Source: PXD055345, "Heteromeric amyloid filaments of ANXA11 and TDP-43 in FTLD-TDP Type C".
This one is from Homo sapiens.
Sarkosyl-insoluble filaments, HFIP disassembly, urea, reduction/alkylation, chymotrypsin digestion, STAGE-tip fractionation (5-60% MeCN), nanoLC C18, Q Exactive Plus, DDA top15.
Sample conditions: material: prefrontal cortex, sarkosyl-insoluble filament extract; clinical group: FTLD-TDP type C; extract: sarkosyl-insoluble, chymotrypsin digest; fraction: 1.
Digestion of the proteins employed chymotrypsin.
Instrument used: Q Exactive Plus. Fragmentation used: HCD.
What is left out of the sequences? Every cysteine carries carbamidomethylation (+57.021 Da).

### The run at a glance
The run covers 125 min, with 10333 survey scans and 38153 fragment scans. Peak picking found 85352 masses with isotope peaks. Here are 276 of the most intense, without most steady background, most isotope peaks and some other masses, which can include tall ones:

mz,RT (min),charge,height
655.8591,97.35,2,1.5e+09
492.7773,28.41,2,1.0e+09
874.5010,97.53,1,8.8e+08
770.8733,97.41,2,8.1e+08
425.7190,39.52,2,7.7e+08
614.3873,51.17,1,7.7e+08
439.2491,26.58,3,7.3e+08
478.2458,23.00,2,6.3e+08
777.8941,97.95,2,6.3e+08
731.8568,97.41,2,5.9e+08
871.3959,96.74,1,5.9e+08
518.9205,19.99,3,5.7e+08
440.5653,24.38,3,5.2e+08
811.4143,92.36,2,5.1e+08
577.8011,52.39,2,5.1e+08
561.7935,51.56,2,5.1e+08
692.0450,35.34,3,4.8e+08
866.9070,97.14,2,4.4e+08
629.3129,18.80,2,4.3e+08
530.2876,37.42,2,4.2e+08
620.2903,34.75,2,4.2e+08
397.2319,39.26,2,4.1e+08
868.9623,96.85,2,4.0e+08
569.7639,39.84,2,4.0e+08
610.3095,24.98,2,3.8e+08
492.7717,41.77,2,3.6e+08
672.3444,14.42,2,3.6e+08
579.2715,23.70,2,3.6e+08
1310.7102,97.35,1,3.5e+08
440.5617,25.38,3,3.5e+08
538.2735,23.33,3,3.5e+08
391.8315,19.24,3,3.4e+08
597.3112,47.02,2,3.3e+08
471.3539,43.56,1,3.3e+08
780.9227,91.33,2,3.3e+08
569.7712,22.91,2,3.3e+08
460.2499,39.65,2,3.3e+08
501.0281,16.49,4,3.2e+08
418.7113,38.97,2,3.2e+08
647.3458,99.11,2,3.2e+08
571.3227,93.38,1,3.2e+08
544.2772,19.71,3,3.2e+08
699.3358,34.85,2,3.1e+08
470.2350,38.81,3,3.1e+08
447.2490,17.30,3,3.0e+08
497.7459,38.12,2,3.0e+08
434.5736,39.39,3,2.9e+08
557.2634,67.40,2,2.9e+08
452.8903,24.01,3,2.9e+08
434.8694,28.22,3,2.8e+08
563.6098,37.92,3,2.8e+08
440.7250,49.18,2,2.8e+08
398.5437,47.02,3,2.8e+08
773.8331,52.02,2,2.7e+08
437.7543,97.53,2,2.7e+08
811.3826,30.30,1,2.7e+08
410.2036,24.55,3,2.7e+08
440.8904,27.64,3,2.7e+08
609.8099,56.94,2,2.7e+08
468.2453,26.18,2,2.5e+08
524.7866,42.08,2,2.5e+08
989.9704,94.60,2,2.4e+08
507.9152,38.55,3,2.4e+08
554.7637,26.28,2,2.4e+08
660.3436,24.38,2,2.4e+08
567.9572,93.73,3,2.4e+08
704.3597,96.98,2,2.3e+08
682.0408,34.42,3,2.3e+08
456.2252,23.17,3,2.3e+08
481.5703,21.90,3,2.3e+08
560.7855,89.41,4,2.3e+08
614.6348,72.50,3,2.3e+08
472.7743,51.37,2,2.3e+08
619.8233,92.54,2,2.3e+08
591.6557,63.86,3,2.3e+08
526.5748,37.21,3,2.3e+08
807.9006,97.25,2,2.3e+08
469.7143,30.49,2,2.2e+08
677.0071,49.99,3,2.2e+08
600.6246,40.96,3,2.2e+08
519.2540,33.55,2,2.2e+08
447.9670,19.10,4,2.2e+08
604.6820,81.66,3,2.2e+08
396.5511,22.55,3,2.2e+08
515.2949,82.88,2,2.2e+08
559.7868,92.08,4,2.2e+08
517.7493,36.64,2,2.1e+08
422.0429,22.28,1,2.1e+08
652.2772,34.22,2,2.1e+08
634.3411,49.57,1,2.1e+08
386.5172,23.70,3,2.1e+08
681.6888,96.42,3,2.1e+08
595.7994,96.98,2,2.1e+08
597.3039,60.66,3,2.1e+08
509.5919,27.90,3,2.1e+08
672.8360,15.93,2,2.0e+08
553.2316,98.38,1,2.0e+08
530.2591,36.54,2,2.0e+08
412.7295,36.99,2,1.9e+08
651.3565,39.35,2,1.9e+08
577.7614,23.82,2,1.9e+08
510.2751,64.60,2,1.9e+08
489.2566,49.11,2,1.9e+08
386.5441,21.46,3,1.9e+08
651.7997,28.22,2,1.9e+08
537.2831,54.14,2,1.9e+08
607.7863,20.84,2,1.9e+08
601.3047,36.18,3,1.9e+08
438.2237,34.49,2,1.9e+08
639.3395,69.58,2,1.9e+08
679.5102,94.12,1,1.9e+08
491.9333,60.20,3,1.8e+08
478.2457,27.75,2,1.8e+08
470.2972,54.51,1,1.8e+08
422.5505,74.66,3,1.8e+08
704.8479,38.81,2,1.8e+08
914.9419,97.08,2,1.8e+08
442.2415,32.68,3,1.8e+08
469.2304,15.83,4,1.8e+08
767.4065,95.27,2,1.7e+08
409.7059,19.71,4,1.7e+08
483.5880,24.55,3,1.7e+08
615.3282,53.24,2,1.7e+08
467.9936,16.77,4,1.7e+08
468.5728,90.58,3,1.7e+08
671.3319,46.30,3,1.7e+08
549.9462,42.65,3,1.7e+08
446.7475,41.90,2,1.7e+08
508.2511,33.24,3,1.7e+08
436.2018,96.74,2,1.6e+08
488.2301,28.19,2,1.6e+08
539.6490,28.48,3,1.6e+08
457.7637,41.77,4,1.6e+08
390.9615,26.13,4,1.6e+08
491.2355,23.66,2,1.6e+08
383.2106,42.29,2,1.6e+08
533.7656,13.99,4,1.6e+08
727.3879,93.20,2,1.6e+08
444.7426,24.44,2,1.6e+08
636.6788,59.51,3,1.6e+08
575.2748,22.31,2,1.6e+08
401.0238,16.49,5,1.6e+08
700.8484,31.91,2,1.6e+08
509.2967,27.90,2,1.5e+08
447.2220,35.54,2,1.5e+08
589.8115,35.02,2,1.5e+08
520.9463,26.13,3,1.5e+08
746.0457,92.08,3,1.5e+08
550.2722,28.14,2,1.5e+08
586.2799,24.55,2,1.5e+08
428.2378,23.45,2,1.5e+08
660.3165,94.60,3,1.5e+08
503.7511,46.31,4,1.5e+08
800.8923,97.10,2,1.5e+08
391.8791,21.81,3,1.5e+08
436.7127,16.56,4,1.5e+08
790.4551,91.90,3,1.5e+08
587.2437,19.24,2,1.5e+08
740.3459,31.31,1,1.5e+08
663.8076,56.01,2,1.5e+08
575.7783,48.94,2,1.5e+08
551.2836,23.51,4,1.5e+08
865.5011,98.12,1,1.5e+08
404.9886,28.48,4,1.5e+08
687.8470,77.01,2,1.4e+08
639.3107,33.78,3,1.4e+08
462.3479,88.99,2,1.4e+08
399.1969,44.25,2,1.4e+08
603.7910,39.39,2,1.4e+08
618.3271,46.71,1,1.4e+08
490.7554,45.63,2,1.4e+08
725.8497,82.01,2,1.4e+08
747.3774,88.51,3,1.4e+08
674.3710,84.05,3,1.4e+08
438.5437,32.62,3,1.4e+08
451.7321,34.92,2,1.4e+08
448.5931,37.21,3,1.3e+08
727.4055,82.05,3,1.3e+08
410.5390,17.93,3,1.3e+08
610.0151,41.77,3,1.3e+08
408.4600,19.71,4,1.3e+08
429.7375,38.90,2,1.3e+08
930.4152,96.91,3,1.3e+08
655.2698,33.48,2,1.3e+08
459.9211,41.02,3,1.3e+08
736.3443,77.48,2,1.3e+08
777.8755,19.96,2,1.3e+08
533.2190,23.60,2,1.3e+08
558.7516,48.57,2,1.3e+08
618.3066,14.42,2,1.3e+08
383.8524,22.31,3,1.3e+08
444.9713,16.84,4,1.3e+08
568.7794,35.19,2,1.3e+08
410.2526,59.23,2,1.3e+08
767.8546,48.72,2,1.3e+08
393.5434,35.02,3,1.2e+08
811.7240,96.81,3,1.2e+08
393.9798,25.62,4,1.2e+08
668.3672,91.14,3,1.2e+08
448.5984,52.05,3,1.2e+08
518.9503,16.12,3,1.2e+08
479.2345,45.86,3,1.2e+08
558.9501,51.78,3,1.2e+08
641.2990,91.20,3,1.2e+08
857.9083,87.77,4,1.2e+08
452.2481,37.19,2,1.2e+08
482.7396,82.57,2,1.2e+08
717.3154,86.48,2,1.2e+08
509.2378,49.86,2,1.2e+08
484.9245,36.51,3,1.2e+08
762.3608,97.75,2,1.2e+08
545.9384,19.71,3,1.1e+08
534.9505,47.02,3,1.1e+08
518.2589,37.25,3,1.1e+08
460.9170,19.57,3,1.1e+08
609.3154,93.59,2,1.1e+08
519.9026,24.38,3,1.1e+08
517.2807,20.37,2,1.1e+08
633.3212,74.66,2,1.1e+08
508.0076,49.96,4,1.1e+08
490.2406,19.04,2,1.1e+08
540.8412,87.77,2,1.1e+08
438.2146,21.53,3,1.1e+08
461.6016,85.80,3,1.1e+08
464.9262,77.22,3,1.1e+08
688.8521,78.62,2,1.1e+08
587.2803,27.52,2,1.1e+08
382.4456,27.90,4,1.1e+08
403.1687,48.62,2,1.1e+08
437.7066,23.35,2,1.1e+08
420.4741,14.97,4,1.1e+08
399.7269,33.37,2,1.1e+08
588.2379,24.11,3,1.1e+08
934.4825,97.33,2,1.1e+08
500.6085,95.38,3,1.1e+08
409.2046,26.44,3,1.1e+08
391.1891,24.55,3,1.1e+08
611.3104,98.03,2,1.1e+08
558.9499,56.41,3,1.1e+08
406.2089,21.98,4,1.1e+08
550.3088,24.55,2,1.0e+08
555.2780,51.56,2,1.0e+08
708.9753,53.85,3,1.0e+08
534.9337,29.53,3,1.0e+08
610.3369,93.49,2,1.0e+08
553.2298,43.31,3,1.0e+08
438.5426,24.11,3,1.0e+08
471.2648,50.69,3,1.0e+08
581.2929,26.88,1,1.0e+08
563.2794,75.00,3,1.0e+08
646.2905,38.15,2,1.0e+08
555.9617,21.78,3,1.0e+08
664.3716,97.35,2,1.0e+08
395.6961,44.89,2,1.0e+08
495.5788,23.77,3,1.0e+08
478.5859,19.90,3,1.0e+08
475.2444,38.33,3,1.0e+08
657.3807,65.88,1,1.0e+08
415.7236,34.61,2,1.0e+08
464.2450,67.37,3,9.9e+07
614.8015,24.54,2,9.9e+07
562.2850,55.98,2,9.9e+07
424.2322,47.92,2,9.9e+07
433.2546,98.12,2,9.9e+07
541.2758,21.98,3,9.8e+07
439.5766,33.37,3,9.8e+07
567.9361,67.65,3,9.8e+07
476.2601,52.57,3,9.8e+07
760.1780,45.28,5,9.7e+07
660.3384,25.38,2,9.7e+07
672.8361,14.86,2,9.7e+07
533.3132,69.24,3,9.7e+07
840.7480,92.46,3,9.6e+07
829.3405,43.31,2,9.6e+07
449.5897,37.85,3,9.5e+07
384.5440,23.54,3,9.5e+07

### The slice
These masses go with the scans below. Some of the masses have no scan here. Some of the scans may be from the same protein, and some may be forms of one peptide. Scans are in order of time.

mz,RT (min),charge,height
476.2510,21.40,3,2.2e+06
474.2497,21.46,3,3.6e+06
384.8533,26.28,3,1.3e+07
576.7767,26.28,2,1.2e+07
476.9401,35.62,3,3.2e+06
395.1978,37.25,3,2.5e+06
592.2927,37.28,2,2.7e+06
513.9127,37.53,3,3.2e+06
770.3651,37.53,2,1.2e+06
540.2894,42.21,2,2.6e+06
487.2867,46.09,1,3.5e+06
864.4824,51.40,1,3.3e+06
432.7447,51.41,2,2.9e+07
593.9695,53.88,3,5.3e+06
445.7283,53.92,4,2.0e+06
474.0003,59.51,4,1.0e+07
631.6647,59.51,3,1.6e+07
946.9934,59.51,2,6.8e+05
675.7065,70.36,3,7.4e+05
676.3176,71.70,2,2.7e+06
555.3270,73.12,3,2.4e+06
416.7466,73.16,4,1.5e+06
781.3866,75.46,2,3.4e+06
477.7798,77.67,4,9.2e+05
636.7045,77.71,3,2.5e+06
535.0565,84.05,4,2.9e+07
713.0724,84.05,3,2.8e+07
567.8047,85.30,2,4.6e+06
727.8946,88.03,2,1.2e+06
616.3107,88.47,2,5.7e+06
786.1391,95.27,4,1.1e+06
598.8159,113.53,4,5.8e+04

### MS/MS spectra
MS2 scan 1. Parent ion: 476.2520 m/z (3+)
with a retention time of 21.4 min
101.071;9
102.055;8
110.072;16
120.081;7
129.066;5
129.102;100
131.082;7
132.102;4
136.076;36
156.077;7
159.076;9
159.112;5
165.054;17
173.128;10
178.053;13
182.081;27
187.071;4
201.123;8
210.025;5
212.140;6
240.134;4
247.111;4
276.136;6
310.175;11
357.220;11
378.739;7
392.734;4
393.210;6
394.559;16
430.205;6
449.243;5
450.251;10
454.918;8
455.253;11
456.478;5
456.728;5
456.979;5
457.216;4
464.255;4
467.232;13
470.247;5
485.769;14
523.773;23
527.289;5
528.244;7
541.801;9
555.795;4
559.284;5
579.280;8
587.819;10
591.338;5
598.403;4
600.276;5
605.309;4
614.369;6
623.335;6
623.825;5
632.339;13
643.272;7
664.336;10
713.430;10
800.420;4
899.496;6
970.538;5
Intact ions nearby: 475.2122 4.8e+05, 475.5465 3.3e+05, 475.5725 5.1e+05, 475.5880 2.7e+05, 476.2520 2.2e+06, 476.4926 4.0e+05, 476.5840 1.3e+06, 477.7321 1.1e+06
Suggested sequence: VKRLTDADAM(ox)KY
Confidence: 99%
Lower-ranked matches: none found
Matched peaks: {"imm Y": 136.076, "y1": 182.081, "y2": 310.175, "b6^2+": 357.220, "b7^2+": 392.734, "y3-CH4SO": 393.210, "b8^2+": 450.251, "parent-CH4SO^3+": 454.918, "parent-CH4SO^3+ iso1": 455.253, "y3": 457.216, "parent-H2O^3+": 470.247, "b9^2+": 485.769, "y4": 528.244, "b10^2+": 559.284, "y5-CH4SO": 579.280, "b5": 598.403, "b11^2+": 623.335, "y11-CH4SO^2+": 632.339, "y5": 643.272, "y11^2+": 664.336, "b6": 713.430, "b8": 899.496, "b9": 970.538}

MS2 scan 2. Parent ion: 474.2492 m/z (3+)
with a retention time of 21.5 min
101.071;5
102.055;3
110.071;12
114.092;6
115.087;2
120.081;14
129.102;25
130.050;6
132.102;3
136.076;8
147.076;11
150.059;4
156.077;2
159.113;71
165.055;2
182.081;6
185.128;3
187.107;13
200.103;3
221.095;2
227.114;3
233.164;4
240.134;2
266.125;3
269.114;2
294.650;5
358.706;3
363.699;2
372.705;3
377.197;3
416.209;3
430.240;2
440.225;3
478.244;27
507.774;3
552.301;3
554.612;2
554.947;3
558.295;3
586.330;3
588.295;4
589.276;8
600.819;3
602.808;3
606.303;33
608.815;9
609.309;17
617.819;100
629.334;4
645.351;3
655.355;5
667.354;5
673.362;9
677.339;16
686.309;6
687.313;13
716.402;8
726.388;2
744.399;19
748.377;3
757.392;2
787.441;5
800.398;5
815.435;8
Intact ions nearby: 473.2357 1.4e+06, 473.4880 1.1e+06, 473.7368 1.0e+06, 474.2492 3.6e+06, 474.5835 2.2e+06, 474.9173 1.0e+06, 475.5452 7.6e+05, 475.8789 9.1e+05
Suggested sequence: SVSRVGSAAQTRAM
Confidence: 99%
Lower-ranked matches: none found
Matched peaks: {"imm Q": 101.071, "y1": 150.059, "a2": 159.113, "b2": 187.107, "int AQ": 200.103, "y2": 221.095, "y5-H2O^2+": 294.650, "b8-H2O^2+": 363.699, "b8^2+": 372.705, "y3": 377.197, "b4": 430.240, "y4": 478.244, "b6": 586.330, "y5-H2O": 588.295, "y5-NH3": 589.276, "y5": 606.303, "y12-H2O^2+": 608.815, "y12-NH3^2+": 609.309, "y12^2+": 617.819, "b7-H2O": 655.355, "y13^2+": 667.354, "b7": 673.362, "y6": 677.339, "a8": 716.402, "b8-H2O": 726.388, "b8": 744.399, "y7": 748.377, "a9": 787.441, "b9": 815.435}

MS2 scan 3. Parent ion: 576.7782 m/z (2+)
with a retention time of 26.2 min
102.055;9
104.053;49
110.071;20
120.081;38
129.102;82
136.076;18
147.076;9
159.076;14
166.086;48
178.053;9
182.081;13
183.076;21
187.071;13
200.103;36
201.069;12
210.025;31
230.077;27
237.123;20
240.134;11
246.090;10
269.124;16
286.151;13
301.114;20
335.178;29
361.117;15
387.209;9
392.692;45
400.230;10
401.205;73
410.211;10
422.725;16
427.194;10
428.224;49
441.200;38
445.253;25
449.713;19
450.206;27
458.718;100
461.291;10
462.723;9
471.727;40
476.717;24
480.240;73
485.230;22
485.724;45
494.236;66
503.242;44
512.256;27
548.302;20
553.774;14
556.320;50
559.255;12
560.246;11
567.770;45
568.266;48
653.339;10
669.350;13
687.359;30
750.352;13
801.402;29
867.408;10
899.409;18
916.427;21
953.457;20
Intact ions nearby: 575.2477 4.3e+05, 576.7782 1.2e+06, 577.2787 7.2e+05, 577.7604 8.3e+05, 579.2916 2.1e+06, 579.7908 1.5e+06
Suggested sequence: ERAAKMNDAF
Confidence: 99%
Lower-ranked matches: none found
Matched peaks: {"a1": 102.055, "imm M": 104.053, "imm F": 120.081, "int DA-CO": 159.076, "y1": 166.086, "int DA": 187.071, "int ND": 230.077, "y2": 237.123, "int MN": 246.090, "b2-NH3": 269.124, "b2": 286.151, "int NDA": 301.114, "b6-H2O^2+": 335.178, "int MND": 361.117, "b7-NH3^2+": 392.692, "a4": 400.230, "b7^2+": 401.205, "b4-H2O": 410.211, "b4": 428.224, "b8-H2O^2+": 449.713, "b8-NH3^2+": 450.206, "b8^2+": 458.718, "b9-H2O^2+": 485.230, "b9-NH3^2+": 485.724, "b9^2+": 494.236, "y9^2+": 512.256, "b5": 556.320, "parent-H2O^2+": 567.770, "parent-NH3^2+": 568.266, "b6-H2O": 669.350, "b6": 687.359, "b7": 801.402, "y8": 867.408, "b8-NH3": 899.409, "b8": 916.427}

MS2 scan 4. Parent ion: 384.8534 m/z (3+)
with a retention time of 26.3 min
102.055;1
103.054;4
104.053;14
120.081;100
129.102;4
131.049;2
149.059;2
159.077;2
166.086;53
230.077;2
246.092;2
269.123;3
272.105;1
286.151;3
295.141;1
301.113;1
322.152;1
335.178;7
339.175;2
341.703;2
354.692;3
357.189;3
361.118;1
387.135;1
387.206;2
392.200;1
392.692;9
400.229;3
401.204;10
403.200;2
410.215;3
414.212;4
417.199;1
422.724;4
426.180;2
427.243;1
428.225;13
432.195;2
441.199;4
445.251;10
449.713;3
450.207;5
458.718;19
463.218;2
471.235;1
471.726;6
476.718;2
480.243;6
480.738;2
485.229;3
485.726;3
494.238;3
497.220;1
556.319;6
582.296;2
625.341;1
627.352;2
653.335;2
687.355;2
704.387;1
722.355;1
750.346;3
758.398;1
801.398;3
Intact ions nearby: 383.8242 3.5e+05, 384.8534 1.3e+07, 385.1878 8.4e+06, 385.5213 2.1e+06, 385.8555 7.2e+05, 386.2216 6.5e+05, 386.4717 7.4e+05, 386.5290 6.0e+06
Same neutral mass as scan 3, at another charge and at about the same time. Recurring here: that scan's b4, b5, b6, b7, b7^2+, b8^2+, b9^2+ and y1.
Suggested sequence: ERAAKMNDAF
Confidence: 99%
Lower-ranked matches: none found
Matched peaks: {"a1": 102.055, "imm M": 104.053, "imm F": 120.081, "y1": 166.086, "int ND": 230.077, "int MN": 246.092, "b2-NH3": 269.123, "b2": 286.151, "int NDA": 301.113, "b6-H2O^2+": 335.178, "b3-H2O": 339.175, "b3": 357.189, "int MND": 361.118, "b7-H2O^2+": 392.200, "b7-NH3^2+": 392.692, "a4": 400.229, "b7^2+": 401.204, "b4-H2O": 410.215, "b4": 428.225, "b8-H2O^2+": 449.713, "b8-NH3^2+": 450.207, "b8^2+": 458.718, "b9-H2O^2+": 485.229, "b9-NH3^2+": 485.726, "b9^2+": 494.238, "b5": 556.319, "b6": 687.355, "b7": 801.398}

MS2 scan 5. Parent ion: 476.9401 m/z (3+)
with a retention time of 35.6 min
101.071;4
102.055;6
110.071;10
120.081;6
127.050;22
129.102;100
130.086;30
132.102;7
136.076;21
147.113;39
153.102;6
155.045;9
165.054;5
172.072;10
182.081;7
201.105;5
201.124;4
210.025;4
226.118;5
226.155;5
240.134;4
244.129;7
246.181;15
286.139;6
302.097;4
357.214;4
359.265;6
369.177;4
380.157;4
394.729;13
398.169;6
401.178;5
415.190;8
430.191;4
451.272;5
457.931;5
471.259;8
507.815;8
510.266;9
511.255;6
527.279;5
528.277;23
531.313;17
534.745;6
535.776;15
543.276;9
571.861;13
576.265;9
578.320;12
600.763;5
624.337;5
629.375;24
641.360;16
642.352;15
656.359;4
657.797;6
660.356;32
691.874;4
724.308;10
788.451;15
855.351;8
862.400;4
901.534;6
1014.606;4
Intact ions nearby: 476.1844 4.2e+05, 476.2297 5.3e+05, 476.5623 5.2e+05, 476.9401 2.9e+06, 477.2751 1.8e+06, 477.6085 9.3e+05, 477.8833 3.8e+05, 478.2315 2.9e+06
Suggested sequence: GNDKLIKEGDIVK
Confidence: 99%
Lower-ranked matches: none found
Matched peaks: {"imm E": 102.055, "y1-H2O": 129.102, "y1-NH3": 130.086, "y1": 147.113, "b2-NH3": 155.045, "b2": 172.072, "int DK": 244.129, "y2": 246.181, "int GDI": 286.139, "int EGD": 302.097, "int DKL": 357.214, "y3": 359.265, "y7^2+": 394.729, "b4-NH3": 398.169, "b4": 415.190, "int KEGD": 430.191, "y8^2+": 451.272, "y12^3+": 457.931, "parent-NH3^3+": 471.259, "y9^2+": 507.815, "b5-H2O": 510.266, "b5-NH3": 511.255, "b5": 528.277, "y5": 531.313, "b10^2+": 535.776, "y10^2+": 571.861, "b6-NH3": 624.337, "y11^2+": 629.375, "b6": 641.360, "y6-H2O": 642.352, "y6": 660.356, "y7": 788.451, "y8": 901.534}

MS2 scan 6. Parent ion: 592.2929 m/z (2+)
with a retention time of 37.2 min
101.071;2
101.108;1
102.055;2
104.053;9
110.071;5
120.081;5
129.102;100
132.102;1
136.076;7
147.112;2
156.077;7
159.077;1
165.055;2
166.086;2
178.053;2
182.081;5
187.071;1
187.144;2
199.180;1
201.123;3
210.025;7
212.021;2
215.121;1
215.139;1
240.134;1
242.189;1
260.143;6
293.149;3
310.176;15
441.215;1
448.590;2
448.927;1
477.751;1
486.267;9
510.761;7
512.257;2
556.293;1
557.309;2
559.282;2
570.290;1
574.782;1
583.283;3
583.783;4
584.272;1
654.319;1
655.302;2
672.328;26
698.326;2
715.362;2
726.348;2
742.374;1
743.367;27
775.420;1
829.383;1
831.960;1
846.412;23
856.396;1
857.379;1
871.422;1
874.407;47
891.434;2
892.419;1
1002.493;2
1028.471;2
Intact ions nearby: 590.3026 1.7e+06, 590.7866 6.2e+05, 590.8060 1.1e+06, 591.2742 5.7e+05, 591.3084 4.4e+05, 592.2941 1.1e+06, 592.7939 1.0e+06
Suggested sequence: RLTDADAMKY
Confidence: 99%
Lower-ranked matches: none found
Matched peaks: {"imm K": 101.108, "imm M": 104.053, "imm Y": 136.076, "int DA-CO": 159.077, "y1": 182.081, "int DA": 187.071, "int LT-CO": 187.144, "int LT": 215.139, "int MK": 260.143, "y2-NH3": 293.149, "y2": 310.176, "y3": 441.215, "b4": 486.267, "y4": 512.257, "b5": 557.309, "parent-H2O^2+": 583.283, "parent-NH3^2+": 583.783, "b6-H2O": 654.319, "b6-NH3": 655.302, "b6": 672.328, "y6": 698.326, "b7-NH3": 726.348, "b7": 743.367, "a8": 846.412, "b8-H2O": 856.396, "b8-NH3": 857.379, "b8": 874.407, "b9": 1002.493}

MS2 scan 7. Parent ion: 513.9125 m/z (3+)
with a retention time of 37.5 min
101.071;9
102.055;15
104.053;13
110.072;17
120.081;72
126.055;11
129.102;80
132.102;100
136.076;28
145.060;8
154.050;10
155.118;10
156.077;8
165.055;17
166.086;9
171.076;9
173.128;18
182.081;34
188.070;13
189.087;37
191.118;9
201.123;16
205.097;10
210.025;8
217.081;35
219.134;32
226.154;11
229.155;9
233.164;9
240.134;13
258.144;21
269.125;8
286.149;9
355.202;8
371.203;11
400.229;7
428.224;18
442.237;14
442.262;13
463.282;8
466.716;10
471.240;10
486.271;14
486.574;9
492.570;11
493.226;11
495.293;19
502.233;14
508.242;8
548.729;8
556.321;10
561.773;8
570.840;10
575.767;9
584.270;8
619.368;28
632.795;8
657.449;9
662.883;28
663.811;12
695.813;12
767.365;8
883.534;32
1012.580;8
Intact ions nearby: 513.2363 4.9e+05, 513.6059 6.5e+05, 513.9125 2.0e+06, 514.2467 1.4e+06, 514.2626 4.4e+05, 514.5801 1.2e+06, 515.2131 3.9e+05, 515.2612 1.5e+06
Compared with scan 3, the neutral mass is about 387.17 Da heavier. The peaks in common include that scan's b2, b4 and b5.
Suggested sequence: ERAAKM(ox)NDAFGGGSL
Confidence: 99%
Lower-ranked matches: none found
Matched peaks: {"a1": 102.055, "imm M": 104.053, "imm F": 120.081, "y1": 132.102, "y2-H2O": 201.123, "y2": 219.134, "y3-H2O": 258.144, "b2-NH3": 269.125, "b2": 286.149, "a4": 400.229, "b4": 428.224, "b8^2+": 466.716, "b9-H2O^2+": 493.226, "b9^2+": 502.233, "parent-NH3^3+": 508.242, "b5": 556.321, "b10^2+": 575.767, "b12^2+": 632.795, "b14-H2O^2+": 695.813}

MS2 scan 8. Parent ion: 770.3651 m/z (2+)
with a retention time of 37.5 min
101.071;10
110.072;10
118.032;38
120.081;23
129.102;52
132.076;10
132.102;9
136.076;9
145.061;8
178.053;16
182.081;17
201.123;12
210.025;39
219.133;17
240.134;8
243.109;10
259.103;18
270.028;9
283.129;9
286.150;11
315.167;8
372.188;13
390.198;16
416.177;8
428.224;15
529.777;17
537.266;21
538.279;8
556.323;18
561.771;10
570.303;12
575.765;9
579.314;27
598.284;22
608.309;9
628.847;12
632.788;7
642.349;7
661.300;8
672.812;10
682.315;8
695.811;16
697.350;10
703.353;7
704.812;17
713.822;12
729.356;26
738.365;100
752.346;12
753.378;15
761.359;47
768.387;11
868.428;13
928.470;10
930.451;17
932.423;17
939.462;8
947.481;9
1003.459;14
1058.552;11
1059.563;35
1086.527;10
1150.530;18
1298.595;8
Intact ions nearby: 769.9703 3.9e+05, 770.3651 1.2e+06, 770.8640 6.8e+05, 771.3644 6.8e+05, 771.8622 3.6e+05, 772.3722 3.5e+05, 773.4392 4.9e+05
The same neutral mass as scan 7, in a different charge state and at about the same time. The peaks in common include scan 7's b2, b4, b5, b10^2+, b12^2+, y1 and y2.
Suggested sequence: ERAAKM(ox)NDAFGGGSL
Confidence: 99%
Lower-ranked matches: none found
Matched peaks: {"imm F": 120.081, "y1": 132.102, "y2-H2O": 201.123, "y2": 219.133, "int GGGS": 259.103, "b2": 286.150, "y4-H2O": 315.167, "y5-H2O": 372.188, "y5": 390.198, "b4": 428.224, "y6": 537.266, "b5": 556.323, "b10^2+": 575.765, "y7": 608.309, "b12^2+": 632.788, "b13^2+": 661.300, "b14-H2O^2+": 695.811, "b6": 703.353, "b14^2+": 704.812, "parent-CH4SO^2+": 738.365, "parent-H2O^2+": 761.359, "b8-CH4SO": 868.428, "b8": 932.423, "b9-CH4SO": 939.462, "b9": 1003.459, "b10-CH4SO": 1086.527, "b10": 1150.530}

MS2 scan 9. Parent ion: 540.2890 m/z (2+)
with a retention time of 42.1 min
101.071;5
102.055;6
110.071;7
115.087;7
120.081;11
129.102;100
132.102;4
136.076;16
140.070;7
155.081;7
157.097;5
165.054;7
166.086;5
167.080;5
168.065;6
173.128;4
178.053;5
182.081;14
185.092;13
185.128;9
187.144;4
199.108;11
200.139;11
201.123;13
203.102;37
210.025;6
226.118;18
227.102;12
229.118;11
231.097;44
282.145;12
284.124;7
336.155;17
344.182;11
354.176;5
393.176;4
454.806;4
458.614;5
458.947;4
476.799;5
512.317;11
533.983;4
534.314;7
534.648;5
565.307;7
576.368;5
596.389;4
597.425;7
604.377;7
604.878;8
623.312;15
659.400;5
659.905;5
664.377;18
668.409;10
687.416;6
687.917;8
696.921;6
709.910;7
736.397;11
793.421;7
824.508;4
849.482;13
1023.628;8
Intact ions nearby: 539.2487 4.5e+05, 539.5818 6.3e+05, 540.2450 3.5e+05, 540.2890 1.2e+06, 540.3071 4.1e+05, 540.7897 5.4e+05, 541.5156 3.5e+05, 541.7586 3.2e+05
Suggested sequence: TELLKQGQY
Confidence: 98%
Lower-ranked matches: none found
Matched peaks: {"imm Q": 101.071, "imm E": 102.055, "imm Y": 136.076, "y1": 182.081, "a2": 203.102, "b2": 231.097, "b3": 344.182, "y5": 623.312, "y6": 736.397, "y7": 849.482}

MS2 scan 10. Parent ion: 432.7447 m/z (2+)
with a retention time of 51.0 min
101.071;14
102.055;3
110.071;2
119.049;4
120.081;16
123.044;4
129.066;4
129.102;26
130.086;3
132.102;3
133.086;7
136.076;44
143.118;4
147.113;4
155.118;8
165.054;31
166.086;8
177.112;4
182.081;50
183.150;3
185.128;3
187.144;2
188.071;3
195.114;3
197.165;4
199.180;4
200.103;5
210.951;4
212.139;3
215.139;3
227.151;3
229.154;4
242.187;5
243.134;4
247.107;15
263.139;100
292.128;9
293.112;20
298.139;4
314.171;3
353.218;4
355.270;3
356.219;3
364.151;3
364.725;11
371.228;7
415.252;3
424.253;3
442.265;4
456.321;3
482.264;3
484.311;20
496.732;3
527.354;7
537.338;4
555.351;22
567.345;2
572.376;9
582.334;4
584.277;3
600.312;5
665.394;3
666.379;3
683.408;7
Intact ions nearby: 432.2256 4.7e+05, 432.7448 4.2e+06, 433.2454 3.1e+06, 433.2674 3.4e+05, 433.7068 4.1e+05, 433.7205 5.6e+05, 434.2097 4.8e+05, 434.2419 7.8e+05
Suggested sequence: KLELAQY
Confidence: 99%
Lower-ranked matches: none found
Matched peaks: {"imm Q": 101.071, "imm E": 102.055, "imm Y": 136.076, "y1": 182.081, "b2": 242.187, "y2-H2O": 292.128, "y2-NH3": 293.112, "int ELA": 314.171, "b3-H2O": 353.218, "int LEL": 356.219, "y3-NH3": 364.151, "b3": 371.228, "a4": 456.321, "b4": 484.311, "a5": 527.354, "b5-H2O": 537.338, "b5": 555.351, "b6-H2O": 665.394, "b6-NH3": 666.379, "b6": 683.408}

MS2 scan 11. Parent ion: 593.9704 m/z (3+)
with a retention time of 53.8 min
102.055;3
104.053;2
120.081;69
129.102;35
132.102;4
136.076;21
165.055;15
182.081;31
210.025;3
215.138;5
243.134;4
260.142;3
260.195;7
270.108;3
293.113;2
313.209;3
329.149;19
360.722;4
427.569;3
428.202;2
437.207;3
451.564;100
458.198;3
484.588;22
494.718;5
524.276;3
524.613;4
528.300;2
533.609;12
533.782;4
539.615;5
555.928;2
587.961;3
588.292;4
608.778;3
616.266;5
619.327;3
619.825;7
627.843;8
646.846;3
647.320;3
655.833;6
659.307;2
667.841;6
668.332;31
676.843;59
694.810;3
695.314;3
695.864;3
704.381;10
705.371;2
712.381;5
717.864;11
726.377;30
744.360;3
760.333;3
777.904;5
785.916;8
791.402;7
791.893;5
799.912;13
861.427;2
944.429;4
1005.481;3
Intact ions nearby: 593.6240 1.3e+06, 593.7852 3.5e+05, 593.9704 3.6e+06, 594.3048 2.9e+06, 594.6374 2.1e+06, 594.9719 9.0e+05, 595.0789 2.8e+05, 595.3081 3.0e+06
Suggested sequence: RRPPGREAYPGDVFY
Confidence: 99%
Lower-ranked matches: none found
Matched peaks: {"imm E": 102.055, "imm F": 120.081, "imm Y": 136.076, "y1": 182.081, "int PGD": 270.108, "b2": 313.209, "y2": 329.149, "b6^2+": 360.722, "b9-NH3^2+": 533.782, "parent-H2O^3+": 587.961, "parent-NH3^3+": 588.292, "y10^2+": 608.778, "b11^2+": 619.327, "b12-H2O^2+": 667.841, "b12-NH3^2+": 668.332, "b12^2+": 676.843, "b13-NH3^2+": 717.864, "b13^2+": 726.377, "b14-NH3^2+": 791.402, "b14^2+": 799.912}

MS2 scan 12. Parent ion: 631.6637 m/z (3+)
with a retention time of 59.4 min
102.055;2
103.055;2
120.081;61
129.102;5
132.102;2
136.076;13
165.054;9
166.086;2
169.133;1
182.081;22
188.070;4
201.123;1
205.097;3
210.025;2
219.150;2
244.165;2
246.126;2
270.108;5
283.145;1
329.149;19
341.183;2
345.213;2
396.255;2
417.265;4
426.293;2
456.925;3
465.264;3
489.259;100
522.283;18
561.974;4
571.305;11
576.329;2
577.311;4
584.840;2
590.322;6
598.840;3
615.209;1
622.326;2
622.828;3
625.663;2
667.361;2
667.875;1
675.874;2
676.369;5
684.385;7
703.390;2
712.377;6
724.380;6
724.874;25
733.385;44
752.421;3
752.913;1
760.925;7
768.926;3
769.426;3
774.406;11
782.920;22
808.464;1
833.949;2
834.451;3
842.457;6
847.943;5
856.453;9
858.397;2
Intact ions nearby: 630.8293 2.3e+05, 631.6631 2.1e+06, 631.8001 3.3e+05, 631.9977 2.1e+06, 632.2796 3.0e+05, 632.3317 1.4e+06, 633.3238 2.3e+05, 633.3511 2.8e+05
Relative to scan 11, the neutral mass is about 113.08 Da heavier. Shared peaks include scan 11's y1 and y2. Moved by the same mass, divided by the ion's charge: scan 11's b2 to 426.293 (b3 here), b6^2+ to 417.265 (b7^2+ here), b11^2+ to 675.874 (b12^2+ here), b12^2+ to 733.385 (b13^2+ here), b13^2+ to 782.920 (b14^2+ here).
Suggested sequence: LRRPPGREAYPGDVFY
Confidence: 90%
Lower-ranked matches: none found
Matched peaks: {"imm E": 102.055, "imm F": 120.081, "imm Y": 136.076, "y1": 182.081, "int PGD": 270.108, "y2": 329.149, "b7^2+": 417.265, "b3": 426.293, "b10-NH3^2+": 590.322, "b10^2+": 598.840, "parent-H2O^3+": 625.663, "b12-NH3^2+": 667.361, "b12^2+": 675.874, "b13-H2O^2+": 724.380, "b13-NH3^2+": 724.874, "b13^2+": 733.385, "b14-NH3^2+": 774.406, "b14^2+": 782.920, "b15-NH3^2+": 847.943, "b15^2+": 856.453}

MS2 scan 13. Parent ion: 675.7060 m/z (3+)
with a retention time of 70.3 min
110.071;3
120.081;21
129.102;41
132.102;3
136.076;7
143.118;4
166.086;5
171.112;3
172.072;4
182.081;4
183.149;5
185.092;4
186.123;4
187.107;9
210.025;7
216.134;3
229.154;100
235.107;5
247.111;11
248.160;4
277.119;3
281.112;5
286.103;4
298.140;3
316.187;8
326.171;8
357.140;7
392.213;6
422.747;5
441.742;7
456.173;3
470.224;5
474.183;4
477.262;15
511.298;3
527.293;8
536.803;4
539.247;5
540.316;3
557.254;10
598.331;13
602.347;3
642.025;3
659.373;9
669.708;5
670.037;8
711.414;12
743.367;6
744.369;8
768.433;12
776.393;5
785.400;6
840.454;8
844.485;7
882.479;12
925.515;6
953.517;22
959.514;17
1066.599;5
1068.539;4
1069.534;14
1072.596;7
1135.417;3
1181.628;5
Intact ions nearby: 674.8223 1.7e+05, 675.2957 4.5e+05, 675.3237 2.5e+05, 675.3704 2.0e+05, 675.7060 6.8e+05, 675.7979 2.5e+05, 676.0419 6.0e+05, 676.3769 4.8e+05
Suggested sequence: GRVVDALGNAIDGKGPIGSKT
Confidence: 99%
Lower-ranked matches: none found
Matched peaks: {"y2": 248.160, "y4": 392.213, "y9^2+": 422.747, "b9^2+": 441.742, "b10^2+": 477.262, "b5": 527.293, "y11^2+": 536.803, "b6": 598.331, "y6": 602.347, "y7": 659.373, "parent-H2O^3+": 669.708, "parent-NH3^3+": 670.037, "b7": 711.414, "b8": 768.433, "y9": 844.485, "b9": 882.479, "a10": 925.515, "b10": 953.517, "y10": 959.514, "b11": 1066.599, "y11": 1072.596, "b12": 1181.628}

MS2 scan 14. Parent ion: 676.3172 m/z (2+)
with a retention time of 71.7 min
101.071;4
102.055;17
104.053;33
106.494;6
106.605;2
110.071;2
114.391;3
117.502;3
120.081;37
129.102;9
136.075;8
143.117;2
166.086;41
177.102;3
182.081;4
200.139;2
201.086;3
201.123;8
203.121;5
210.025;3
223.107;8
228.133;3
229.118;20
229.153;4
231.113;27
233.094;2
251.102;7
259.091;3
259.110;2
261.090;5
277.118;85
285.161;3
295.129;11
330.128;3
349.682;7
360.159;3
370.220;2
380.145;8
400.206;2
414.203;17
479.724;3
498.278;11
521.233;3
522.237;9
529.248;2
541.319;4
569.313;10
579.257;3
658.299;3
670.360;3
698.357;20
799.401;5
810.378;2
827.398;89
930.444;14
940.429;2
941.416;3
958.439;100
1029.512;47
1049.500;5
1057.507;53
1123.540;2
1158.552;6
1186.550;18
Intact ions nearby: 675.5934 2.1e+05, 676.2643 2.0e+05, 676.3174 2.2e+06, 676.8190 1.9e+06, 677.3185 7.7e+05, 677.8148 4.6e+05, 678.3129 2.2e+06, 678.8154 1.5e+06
Suggested sequence: RNVQAEEMVEF
Confidence: 99%
Lower-ranked matches: none found
Matched peaks: {"imm Q": 101.071, "imm E": 102.055, "imm M": 104.053, "imm F": 120.081, "y1": 166.086, "int VQ-CO": 200.139, "int AE": 201.086, "int VE-CO": 201.123, "int VQ": 228.133, "int VE": 229.118, "int EM-CO": 233.094, "int EE": 259.091, "int EM": 261.090, "y2-H2O": 277.118, "b5^2+": 285.161, "y2": 295.129, "int AEE": 330.128, "b6^2+": 349.682, "int EMV": 360.159, "b3": 370.220, "b7^2+": 414.203, "b8^2+": 479.724, "b4": 498.278, "a5": 541.319, "b5": 569.313, "a6": 670.360, "b6": 698.357, "a7": 799.401, "b7-NH3": 810.378, "b7": 827.398, "a8": 930.444, "b8-H2O": 940.429, "b8-NH3": 941.416, "b8": 958.439, "a9": 1029.512, "b9": 1057.507, "a10": 1158.552, "b10": 1186.550}

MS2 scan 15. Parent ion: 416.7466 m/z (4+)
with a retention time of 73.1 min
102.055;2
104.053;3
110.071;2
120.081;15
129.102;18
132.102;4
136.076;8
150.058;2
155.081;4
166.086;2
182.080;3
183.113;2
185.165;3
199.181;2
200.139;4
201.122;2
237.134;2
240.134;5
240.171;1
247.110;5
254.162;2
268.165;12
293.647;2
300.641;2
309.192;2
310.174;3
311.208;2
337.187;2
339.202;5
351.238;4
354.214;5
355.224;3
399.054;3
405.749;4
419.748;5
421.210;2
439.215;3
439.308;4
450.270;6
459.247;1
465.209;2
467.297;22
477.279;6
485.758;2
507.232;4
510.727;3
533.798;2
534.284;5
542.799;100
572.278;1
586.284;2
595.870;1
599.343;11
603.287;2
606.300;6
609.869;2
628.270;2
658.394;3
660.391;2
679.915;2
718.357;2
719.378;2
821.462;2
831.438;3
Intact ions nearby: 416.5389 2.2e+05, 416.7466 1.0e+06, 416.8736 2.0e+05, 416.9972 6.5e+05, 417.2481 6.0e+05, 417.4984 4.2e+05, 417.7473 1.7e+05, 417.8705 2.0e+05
Suggested sequence: KAPGIIPRISVREPM
Confidence: 99%
Lower-ranked matches: none found
Matched peaks: {"imm E": 102.055, "imm M": 104.053, "y1": 150.058, "int PG": 155.081, "b2-NH3": 183.113, "b2": 200.139, "int IS": 201.122, "y2": 247.110, "int PR": 254.162, "int PGI": 268.165, "b4-NH3": 337.187, "int APGI": 339.202, "b4": 354.214, "b5-NH3": 450.270, "b5": 467.297, "y8-NH3^2+": 485.758, "y9-H2O^2+": 533.798, "y9-NH3^2+": 534.284, "y9^2+": 542.799, "y10^2+": 599.343, "y6": 718.357, "y7": 831.438}

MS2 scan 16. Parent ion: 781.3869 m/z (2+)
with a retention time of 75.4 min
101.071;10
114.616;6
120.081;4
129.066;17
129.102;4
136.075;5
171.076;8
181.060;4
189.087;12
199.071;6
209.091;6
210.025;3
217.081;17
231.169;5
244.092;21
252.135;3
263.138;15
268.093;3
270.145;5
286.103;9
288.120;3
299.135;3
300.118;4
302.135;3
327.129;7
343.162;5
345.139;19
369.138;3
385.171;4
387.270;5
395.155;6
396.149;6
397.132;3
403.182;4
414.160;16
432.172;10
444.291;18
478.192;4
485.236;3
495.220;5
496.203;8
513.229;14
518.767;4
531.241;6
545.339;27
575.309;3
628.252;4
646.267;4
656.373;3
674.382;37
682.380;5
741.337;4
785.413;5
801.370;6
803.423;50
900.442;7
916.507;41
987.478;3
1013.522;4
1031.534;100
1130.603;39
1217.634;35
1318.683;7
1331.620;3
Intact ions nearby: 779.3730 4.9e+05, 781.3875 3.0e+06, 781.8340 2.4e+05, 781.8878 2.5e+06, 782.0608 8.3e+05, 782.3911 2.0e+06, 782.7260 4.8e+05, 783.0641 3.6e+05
Suggested sequence: GADTSVDLEETGRVL
Confidence: 99%
Lower-ranked matches: none found
Matched peaks: {"a2": 101.071, "b2": 129.066, "int TS-H2O": 171.076, "int TS": 189.087, "int DT-H2O": 199.071, "int DT": 217.081, "y2": 231.169, "b3": 244.092, "int ADT": 288.120, "int SVD": 302.135, "b4-H2O": 327.129, "b4": 345.139, "y3": 387.270, "int DTSV": 403.182, "b5-H2O": 414.160, "b5": 432.172, "y4": 444.291, "b6-H2O": 513.229, "b6": 531.241, "y5": 545.339, "b7-H2O": 628.252, "b7": 646.267, "y6-H2O": 656.373, "y6": 674.382, "b8-H2O": 741.337, "y7-H2O": 785.413, "y7": 803.423, "y8": 916.507, "y9-H2O": 1013.522, "y9": 1031.534, "y10": 1130.603, "y11": 1217.634, "y12": 1318.683}

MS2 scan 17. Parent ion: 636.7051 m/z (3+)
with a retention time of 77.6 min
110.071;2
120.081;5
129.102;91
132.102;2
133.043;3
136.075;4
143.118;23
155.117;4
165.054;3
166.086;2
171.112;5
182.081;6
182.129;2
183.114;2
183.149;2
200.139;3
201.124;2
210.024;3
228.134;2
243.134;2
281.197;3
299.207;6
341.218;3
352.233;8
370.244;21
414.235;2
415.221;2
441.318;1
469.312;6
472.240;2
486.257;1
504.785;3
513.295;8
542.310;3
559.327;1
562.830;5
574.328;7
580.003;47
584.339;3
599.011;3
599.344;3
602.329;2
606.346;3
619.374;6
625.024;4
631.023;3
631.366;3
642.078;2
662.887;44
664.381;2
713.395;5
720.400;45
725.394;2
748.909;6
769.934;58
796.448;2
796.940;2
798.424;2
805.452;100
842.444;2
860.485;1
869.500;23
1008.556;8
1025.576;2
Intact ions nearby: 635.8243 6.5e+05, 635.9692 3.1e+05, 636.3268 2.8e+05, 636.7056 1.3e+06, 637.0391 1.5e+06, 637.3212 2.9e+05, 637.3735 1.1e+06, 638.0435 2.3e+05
Suggested sequence: GIKAVDSLVPIGRGQREL
Confidence: 99%
Lower-ranked matches: none found
Matched peaks: {"y1": 132.102, "a2": 143.118, "b2": 171.112, "int SL-H2O": 183.114, "int KA": 200.139, "int SL": 201.124, "y2-H2O": 243.134, "b3-H2O": 281.197, "b3": 299.207, "b4-H2O": 352.233, "b4": 370.244, "int KAVD": 414.235, "int VDSL": 415.221, "a5": 441.318, "b5": 469.312, "y9-NH3^2+": 504.785, "y9^2+": 513.295, "y10^2+": 562.830, "y16^3+": 580.003, "b6": 584.339, "y5": 602.329, "y11^2+": 619.374, "parent-NH3^3+": 631.023, "y12^2+": 662.887, "y13^2+": 720.400, "y14^2+": 769.934, "y15-H2O^2+": 796.448, "y15-NH3^2+": 796.940, "y7-NH3": 798.424, "y15^2+": 805.452, "y16^2+": 869.500, "y9-NH3": 1008.556, "y9": 1025.576}

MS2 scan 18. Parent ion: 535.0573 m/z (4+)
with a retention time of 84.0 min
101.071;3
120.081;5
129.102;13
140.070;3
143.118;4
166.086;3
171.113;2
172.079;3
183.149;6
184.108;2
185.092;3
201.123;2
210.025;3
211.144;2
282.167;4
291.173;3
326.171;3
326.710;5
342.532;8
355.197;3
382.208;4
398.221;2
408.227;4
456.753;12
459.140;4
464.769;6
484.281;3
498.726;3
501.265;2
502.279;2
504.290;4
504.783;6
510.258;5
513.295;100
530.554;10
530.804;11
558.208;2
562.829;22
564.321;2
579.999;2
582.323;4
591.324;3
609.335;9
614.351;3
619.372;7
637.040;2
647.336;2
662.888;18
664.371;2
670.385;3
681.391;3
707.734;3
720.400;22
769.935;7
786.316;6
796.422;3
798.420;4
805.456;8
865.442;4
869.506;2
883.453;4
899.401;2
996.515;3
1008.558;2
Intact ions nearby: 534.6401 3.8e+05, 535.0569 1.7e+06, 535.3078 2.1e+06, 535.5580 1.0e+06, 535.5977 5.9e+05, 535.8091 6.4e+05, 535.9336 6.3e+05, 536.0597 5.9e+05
Relative to scan 17, this peptide measures about 229.11 Da heavier. The peaks in common include that scan's y10^2+, y11^2+, y12^2+, y13^2+, y14^2+, y15^2+, y16^2+ and y16^3+.
Suggested sequence: QTGIKAVDSLVPIGRGQREL
Confidence: 99%
Lower-ranked matches: none found
Matched peaks: {"a1": 101.071, "int GI-CO": 143.118, "int GI": 171.113, "int PI-CO": 183.149, "int SL": 201.123, "int PI": 211.144, "b6-H2O^2+": 291.173, "y9^3+": 342.532, "b4-H2O": 382.208, "b8-H2O^2+": 398.221, "y7^2+": 408.227, "y8^2+": 464.769, "y9-H2O^2+": 504.290, "y9-NH3^2+": 504.783, "y9^2+": 513.295, "parent-H2O^4+": 530.554, "parent-NH3^4+": 530.804, "y10^2+": 562.829, "y16^3+": 579.999, "b6-NH3": 582.323, "y11^2+": 619.372, "y12^2+": 662.888, "y19^3+": 670.385, "b7-NH3": 681.391, "y13^2+": 720.400, "y14^2+": 769.935, "b8-NH3": 796.422, "y7-NH3": 798.420, "y15^2+": 805.456, "y16^2+": 869.506, "b9-NH3": 883.453, "y9-NH3": 1008.558}

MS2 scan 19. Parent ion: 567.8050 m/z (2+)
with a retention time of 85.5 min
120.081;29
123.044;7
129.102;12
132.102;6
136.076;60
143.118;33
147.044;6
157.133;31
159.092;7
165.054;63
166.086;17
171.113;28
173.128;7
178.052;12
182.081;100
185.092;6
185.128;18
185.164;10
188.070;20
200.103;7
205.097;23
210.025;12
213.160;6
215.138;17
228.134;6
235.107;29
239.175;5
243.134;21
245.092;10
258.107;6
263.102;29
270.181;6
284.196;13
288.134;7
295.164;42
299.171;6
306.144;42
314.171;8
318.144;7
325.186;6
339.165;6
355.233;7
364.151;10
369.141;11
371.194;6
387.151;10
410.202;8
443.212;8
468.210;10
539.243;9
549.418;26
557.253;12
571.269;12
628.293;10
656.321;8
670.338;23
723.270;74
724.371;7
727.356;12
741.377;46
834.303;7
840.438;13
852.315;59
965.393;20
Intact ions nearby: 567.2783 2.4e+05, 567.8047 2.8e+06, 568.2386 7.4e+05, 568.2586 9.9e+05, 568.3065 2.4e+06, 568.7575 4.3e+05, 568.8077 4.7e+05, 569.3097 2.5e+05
Suggested sequence: AIEEQVAVIY
Confidence: 99%
Lower-ranked matches: none found
Matched peaks: {"imm Y": 136.076, "a2": 157.133, "y1": 182.081, "b2": 185.128, "int VAV": 270.181, "int AVI": 284.196, "y2": 295.164, "int QVA": 299.171, "b3": 314.171, "int EEQ-H2O": 369.141, "int EEQ": 387.151, "b4": 443.212, "b5": 571.269, "b6": 670.338, "b7": 741.377, "b8": 840.438}

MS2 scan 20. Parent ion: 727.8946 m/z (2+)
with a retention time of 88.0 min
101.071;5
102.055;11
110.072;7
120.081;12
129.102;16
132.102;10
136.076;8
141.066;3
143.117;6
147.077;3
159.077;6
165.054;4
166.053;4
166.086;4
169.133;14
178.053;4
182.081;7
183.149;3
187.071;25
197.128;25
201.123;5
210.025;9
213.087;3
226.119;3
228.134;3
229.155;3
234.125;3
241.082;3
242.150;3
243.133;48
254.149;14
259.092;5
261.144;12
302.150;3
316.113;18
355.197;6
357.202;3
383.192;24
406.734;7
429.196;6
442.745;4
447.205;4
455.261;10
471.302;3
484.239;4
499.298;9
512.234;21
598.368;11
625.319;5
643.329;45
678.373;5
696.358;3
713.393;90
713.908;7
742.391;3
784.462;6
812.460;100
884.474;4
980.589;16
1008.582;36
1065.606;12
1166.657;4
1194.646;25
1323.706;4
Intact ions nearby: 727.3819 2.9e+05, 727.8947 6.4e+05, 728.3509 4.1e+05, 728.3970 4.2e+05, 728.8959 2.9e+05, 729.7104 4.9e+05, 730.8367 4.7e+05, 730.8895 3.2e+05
Suggested sequence: RTGAIVDVPVGEEL
Confidence: 99%
Lower-ranked matches: none found
Matched peaks: {"imm E": 102.055, "y1": 132.102, "int TG-H2O": 141.066, "int TG": 159.077, "int VP-CO": 169.133, "int GE": 187.071, "int VP": 197.128, "int EE-H2O": 241.082, "int GAI": 242.150, "y2-H2O": 243.133, "int PVG": 254.149, "int EE": 259.092, "y2": 261.144, "int GEE": 316.113, "b7^2+": 357.202, "int PVGE": 383.192, "b8^2+": 406.734, "y4-H2O": 429.196, "y4": 447.205, "b9^2+": 455.261, "a5": 471.302, "b5": 499.298, "int PVGEE": 512.234, "b6": 598.368, "y6-H2O": 625.319, "y6": 643.329, "b7": 713.393, "y7": 742.391, "a8": 784.462, "b8": 812.460, "a10": 980.589, "b10": 1008.582, "b11": 1065.606, "a12": 1166.657, "b12": 1194.646}

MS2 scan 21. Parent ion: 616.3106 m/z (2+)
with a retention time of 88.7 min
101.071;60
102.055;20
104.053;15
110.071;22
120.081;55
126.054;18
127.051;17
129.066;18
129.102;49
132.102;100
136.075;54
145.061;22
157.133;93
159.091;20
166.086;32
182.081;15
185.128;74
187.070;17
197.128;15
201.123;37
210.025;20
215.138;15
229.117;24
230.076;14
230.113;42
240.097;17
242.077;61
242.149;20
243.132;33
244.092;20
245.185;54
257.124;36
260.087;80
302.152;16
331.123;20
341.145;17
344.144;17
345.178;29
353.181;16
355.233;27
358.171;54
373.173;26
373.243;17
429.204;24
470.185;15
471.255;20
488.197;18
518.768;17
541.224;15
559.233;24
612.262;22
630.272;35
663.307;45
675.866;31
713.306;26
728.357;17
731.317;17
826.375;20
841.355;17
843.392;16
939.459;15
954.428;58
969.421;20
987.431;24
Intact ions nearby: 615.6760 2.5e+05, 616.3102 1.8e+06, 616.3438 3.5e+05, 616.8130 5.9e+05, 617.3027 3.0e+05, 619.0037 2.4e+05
Suggested sequence: GSDLDAATQQLL
Confidence: 99%
Lower-ranked matches: none found
Matched peaks: {"imm Q": 101.071, "b2-H2O": 127.051, "y1": 132.102, "b2": 145.061, "b3-H2O": 242.077, "y2": 245.185, "b3": 260.087, "int DLD": 344.144, "a4": 345.178, "y3-H2O": 355.233, "int TQQ": 358.171, "b4": 373.173, "y3": 373.243, "b5-H2O": 470.185, "int TQQL": 471.255, "b5": 488.197, "b6-H2O": 541.224, "b6": 559.233, "b7-H2O": 612.262, "b7": 630.272, "b8-H2O": 713.306, "b8": 731.317, "b10-H2O": 969.421, "b10": 987.431}

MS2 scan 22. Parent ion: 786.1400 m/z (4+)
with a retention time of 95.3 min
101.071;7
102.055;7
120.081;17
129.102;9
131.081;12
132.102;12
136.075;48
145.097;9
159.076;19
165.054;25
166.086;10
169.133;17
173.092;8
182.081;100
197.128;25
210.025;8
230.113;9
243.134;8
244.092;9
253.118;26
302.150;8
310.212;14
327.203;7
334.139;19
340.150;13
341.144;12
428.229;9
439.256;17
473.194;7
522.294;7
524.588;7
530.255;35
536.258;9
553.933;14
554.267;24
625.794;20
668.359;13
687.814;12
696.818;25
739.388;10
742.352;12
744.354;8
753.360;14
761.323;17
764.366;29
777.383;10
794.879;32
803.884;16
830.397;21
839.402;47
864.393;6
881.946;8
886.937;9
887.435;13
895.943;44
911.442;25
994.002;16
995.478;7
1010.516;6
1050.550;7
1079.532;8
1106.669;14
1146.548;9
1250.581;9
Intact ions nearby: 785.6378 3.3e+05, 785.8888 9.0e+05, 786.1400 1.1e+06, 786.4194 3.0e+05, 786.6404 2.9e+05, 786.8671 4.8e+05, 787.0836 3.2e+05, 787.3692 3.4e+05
Suggested sequence: ERAAKMNDAFGGGSLTALPVIETQAGDVSAY picked at isotope +2
Confidence: 90%
Lower-ranked matches: none found
Matched peaks: {"imm Q": 101.071, "a1": 102.055, "imm F": 120.081, "int SA-CO": 131.081, "imm Y": 136.075, "int TA-CO": 145.097, "int SA": 159.076, "int PV-CO": 169.133, "int TA": 173.092, "y1": 182.081, "int PV": 197.128, "int TQ": 230.113, "int IE": 243.134, "int AGD": 244.092, "y2": 253.118, "int LPV": 310.212, "int DAF": 334.139, "y3": 340.150, "int PVIE": 439.256, "b16^3+": 536.258, "int PVIETQ": 668.359, "b14-H2O^2+": 687.814, "b14^2+": 696.818, "b15-H2O^2+": 744.354, "b15^2+": 753.360, "b16-H2O^2+": 794.879, "b16^2+": 803.884, "b17-H2O^2+": 830.397, "b17^2+": 839.402, "b18-H2O^2+": 886.937, "b18-NH3^2+": 887.435, "b18^2+": 895.943, "b20^2+": 994.002, "b21^2+": 1050.550}

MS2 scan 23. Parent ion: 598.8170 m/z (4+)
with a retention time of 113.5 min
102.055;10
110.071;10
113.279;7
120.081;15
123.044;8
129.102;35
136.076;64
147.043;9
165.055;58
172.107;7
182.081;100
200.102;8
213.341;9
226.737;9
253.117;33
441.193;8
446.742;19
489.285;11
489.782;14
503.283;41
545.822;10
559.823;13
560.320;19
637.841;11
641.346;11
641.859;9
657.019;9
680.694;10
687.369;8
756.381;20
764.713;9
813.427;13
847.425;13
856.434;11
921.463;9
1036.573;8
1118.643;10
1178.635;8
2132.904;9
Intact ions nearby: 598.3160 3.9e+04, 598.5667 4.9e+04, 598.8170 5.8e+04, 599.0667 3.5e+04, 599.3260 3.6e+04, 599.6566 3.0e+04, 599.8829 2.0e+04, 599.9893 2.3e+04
Suggested sequence: RDNGKHALIIYDDLSKQAVAY picked at isotope +2
Confidence: 90%
Lower-ranked matches: none found
Matched peaks: {"imm H": 110.071, "imm Y": 136.076, "int QA-CO": 172.107, "y1": 182.081, "int QA": 200.102, "y2": 253.117, "b8^2+": 446.742, "b9^2+": 503.283, "b10^2+": 559.823, "b10^2+ iso1": 560.320, "b11^2+": 641.346, "b13^2+": 756.381, "b15-H2O^2+": 847.425, "b15^2+": 856.434, "b10": 1118.643}

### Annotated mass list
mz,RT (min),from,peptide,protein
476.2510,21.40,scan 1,VKRLTDADAM(ox)KY,ATP5F1A
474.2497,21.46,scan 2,SVSRVGSAAQTRAM,ATP5F1A
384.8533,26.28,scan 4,ERAAKMNDAF,ATP5F1A
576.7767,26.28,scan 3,ERAAKMNDAF,ATP5F1A
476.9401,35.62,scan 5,GNDKLIKEGDIVK,ATP5F1A
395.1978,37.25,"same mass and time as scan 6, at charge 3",RLTDADAMKY,ATP5F1A
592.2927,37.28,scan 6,RLTDADAMKY,ATP5F1A
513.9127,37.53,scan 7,ERAAKM(ox)NDAFGGGSL,ATP5F1A
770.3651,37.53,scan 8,ERAAKM(ox)NDAFGGGSL,ATP5F1A
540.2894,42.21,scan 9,TELLKQGQY,ATP5F1A
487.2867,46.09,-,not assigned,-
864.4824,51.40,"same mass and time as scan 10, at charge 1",KLELAQY,ATP5F1A
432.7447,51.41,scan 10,KLELAQY,ATP5F1A
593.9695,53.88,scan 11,RRPPGREAYPGDVFY,ATP5F1A
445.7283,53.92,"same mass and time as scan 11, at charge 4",RRPPGREAYPGDVFY,ATP5F1A
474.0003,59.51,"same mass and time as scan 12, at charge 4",LRRPPGREAYPGDVFY,ATP5F1A
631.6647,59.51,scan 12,LRRPPGREAYPGDVFY,ATP5F1A
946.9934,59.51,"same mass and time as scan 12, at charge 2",LRRPPGREAYPGDVFY,ATP5F1A
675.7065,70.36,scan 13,GRVVDALGNAIDGKGPIGSKT,ATP5F1A
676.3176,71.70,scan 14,RNVQAEEMVEF,ATP5F1A
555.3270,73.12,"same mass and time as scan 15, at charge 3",KAPGIIPRISVREPM,ATP5F1A
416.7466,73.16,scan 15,KAPGIIPRISVREPM,ATP5F1A
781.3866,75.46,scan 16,GADTSVDLEETGRVL,ATP5F1A
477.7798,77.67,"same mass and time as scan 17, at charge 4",GIKAVDSLVPIGRGQREL,ATP5F1A
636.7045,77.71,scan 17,GIKAVDSLVPIGRGQREL,ATP5F1A
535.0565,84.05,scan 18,QTGIKAVDSLVPIGRGQREL,ATP5F1A
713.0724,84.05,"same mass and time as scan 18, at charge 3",QTGIKAVDSLVPIGRGQREL,ATP5F1A
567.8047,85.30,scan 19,AIEEQVAVIY,ATP5F1A
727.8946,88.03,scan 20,RTGAIVDVPVGEEL,ATP5F1A
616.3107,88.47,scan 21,GSDLDAATQQLL,ATP5F1A
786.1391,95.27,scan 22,ERAAKMNDAFGGGSLTALPVIETQAGDVSAY picked at isotope +2,ATP5F1A
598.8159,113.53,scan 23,RDNGKHALIIYDDLSKQAVAY picked at isotope +2,ATP5F1A

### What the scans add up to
- Scans 1, 2, 3, 4, 5, 6, 7, 8, 9, 10, 11, 12, 13, 14, 15, 16, 17, 18, 19, 20, 21, 22 and 23: 21 peptides of ATP synthase F(1) complex subunit alpha, mitochondrial (ATP5F1A, P25705). These scans cover residues 61-75, 88-98, 120-146, 148-168, 175-209, 260-271, 301-321, 328-343, 350-380, 413-426, 434-440, 450-461, 468-476 and 480-489 of its 553 residues.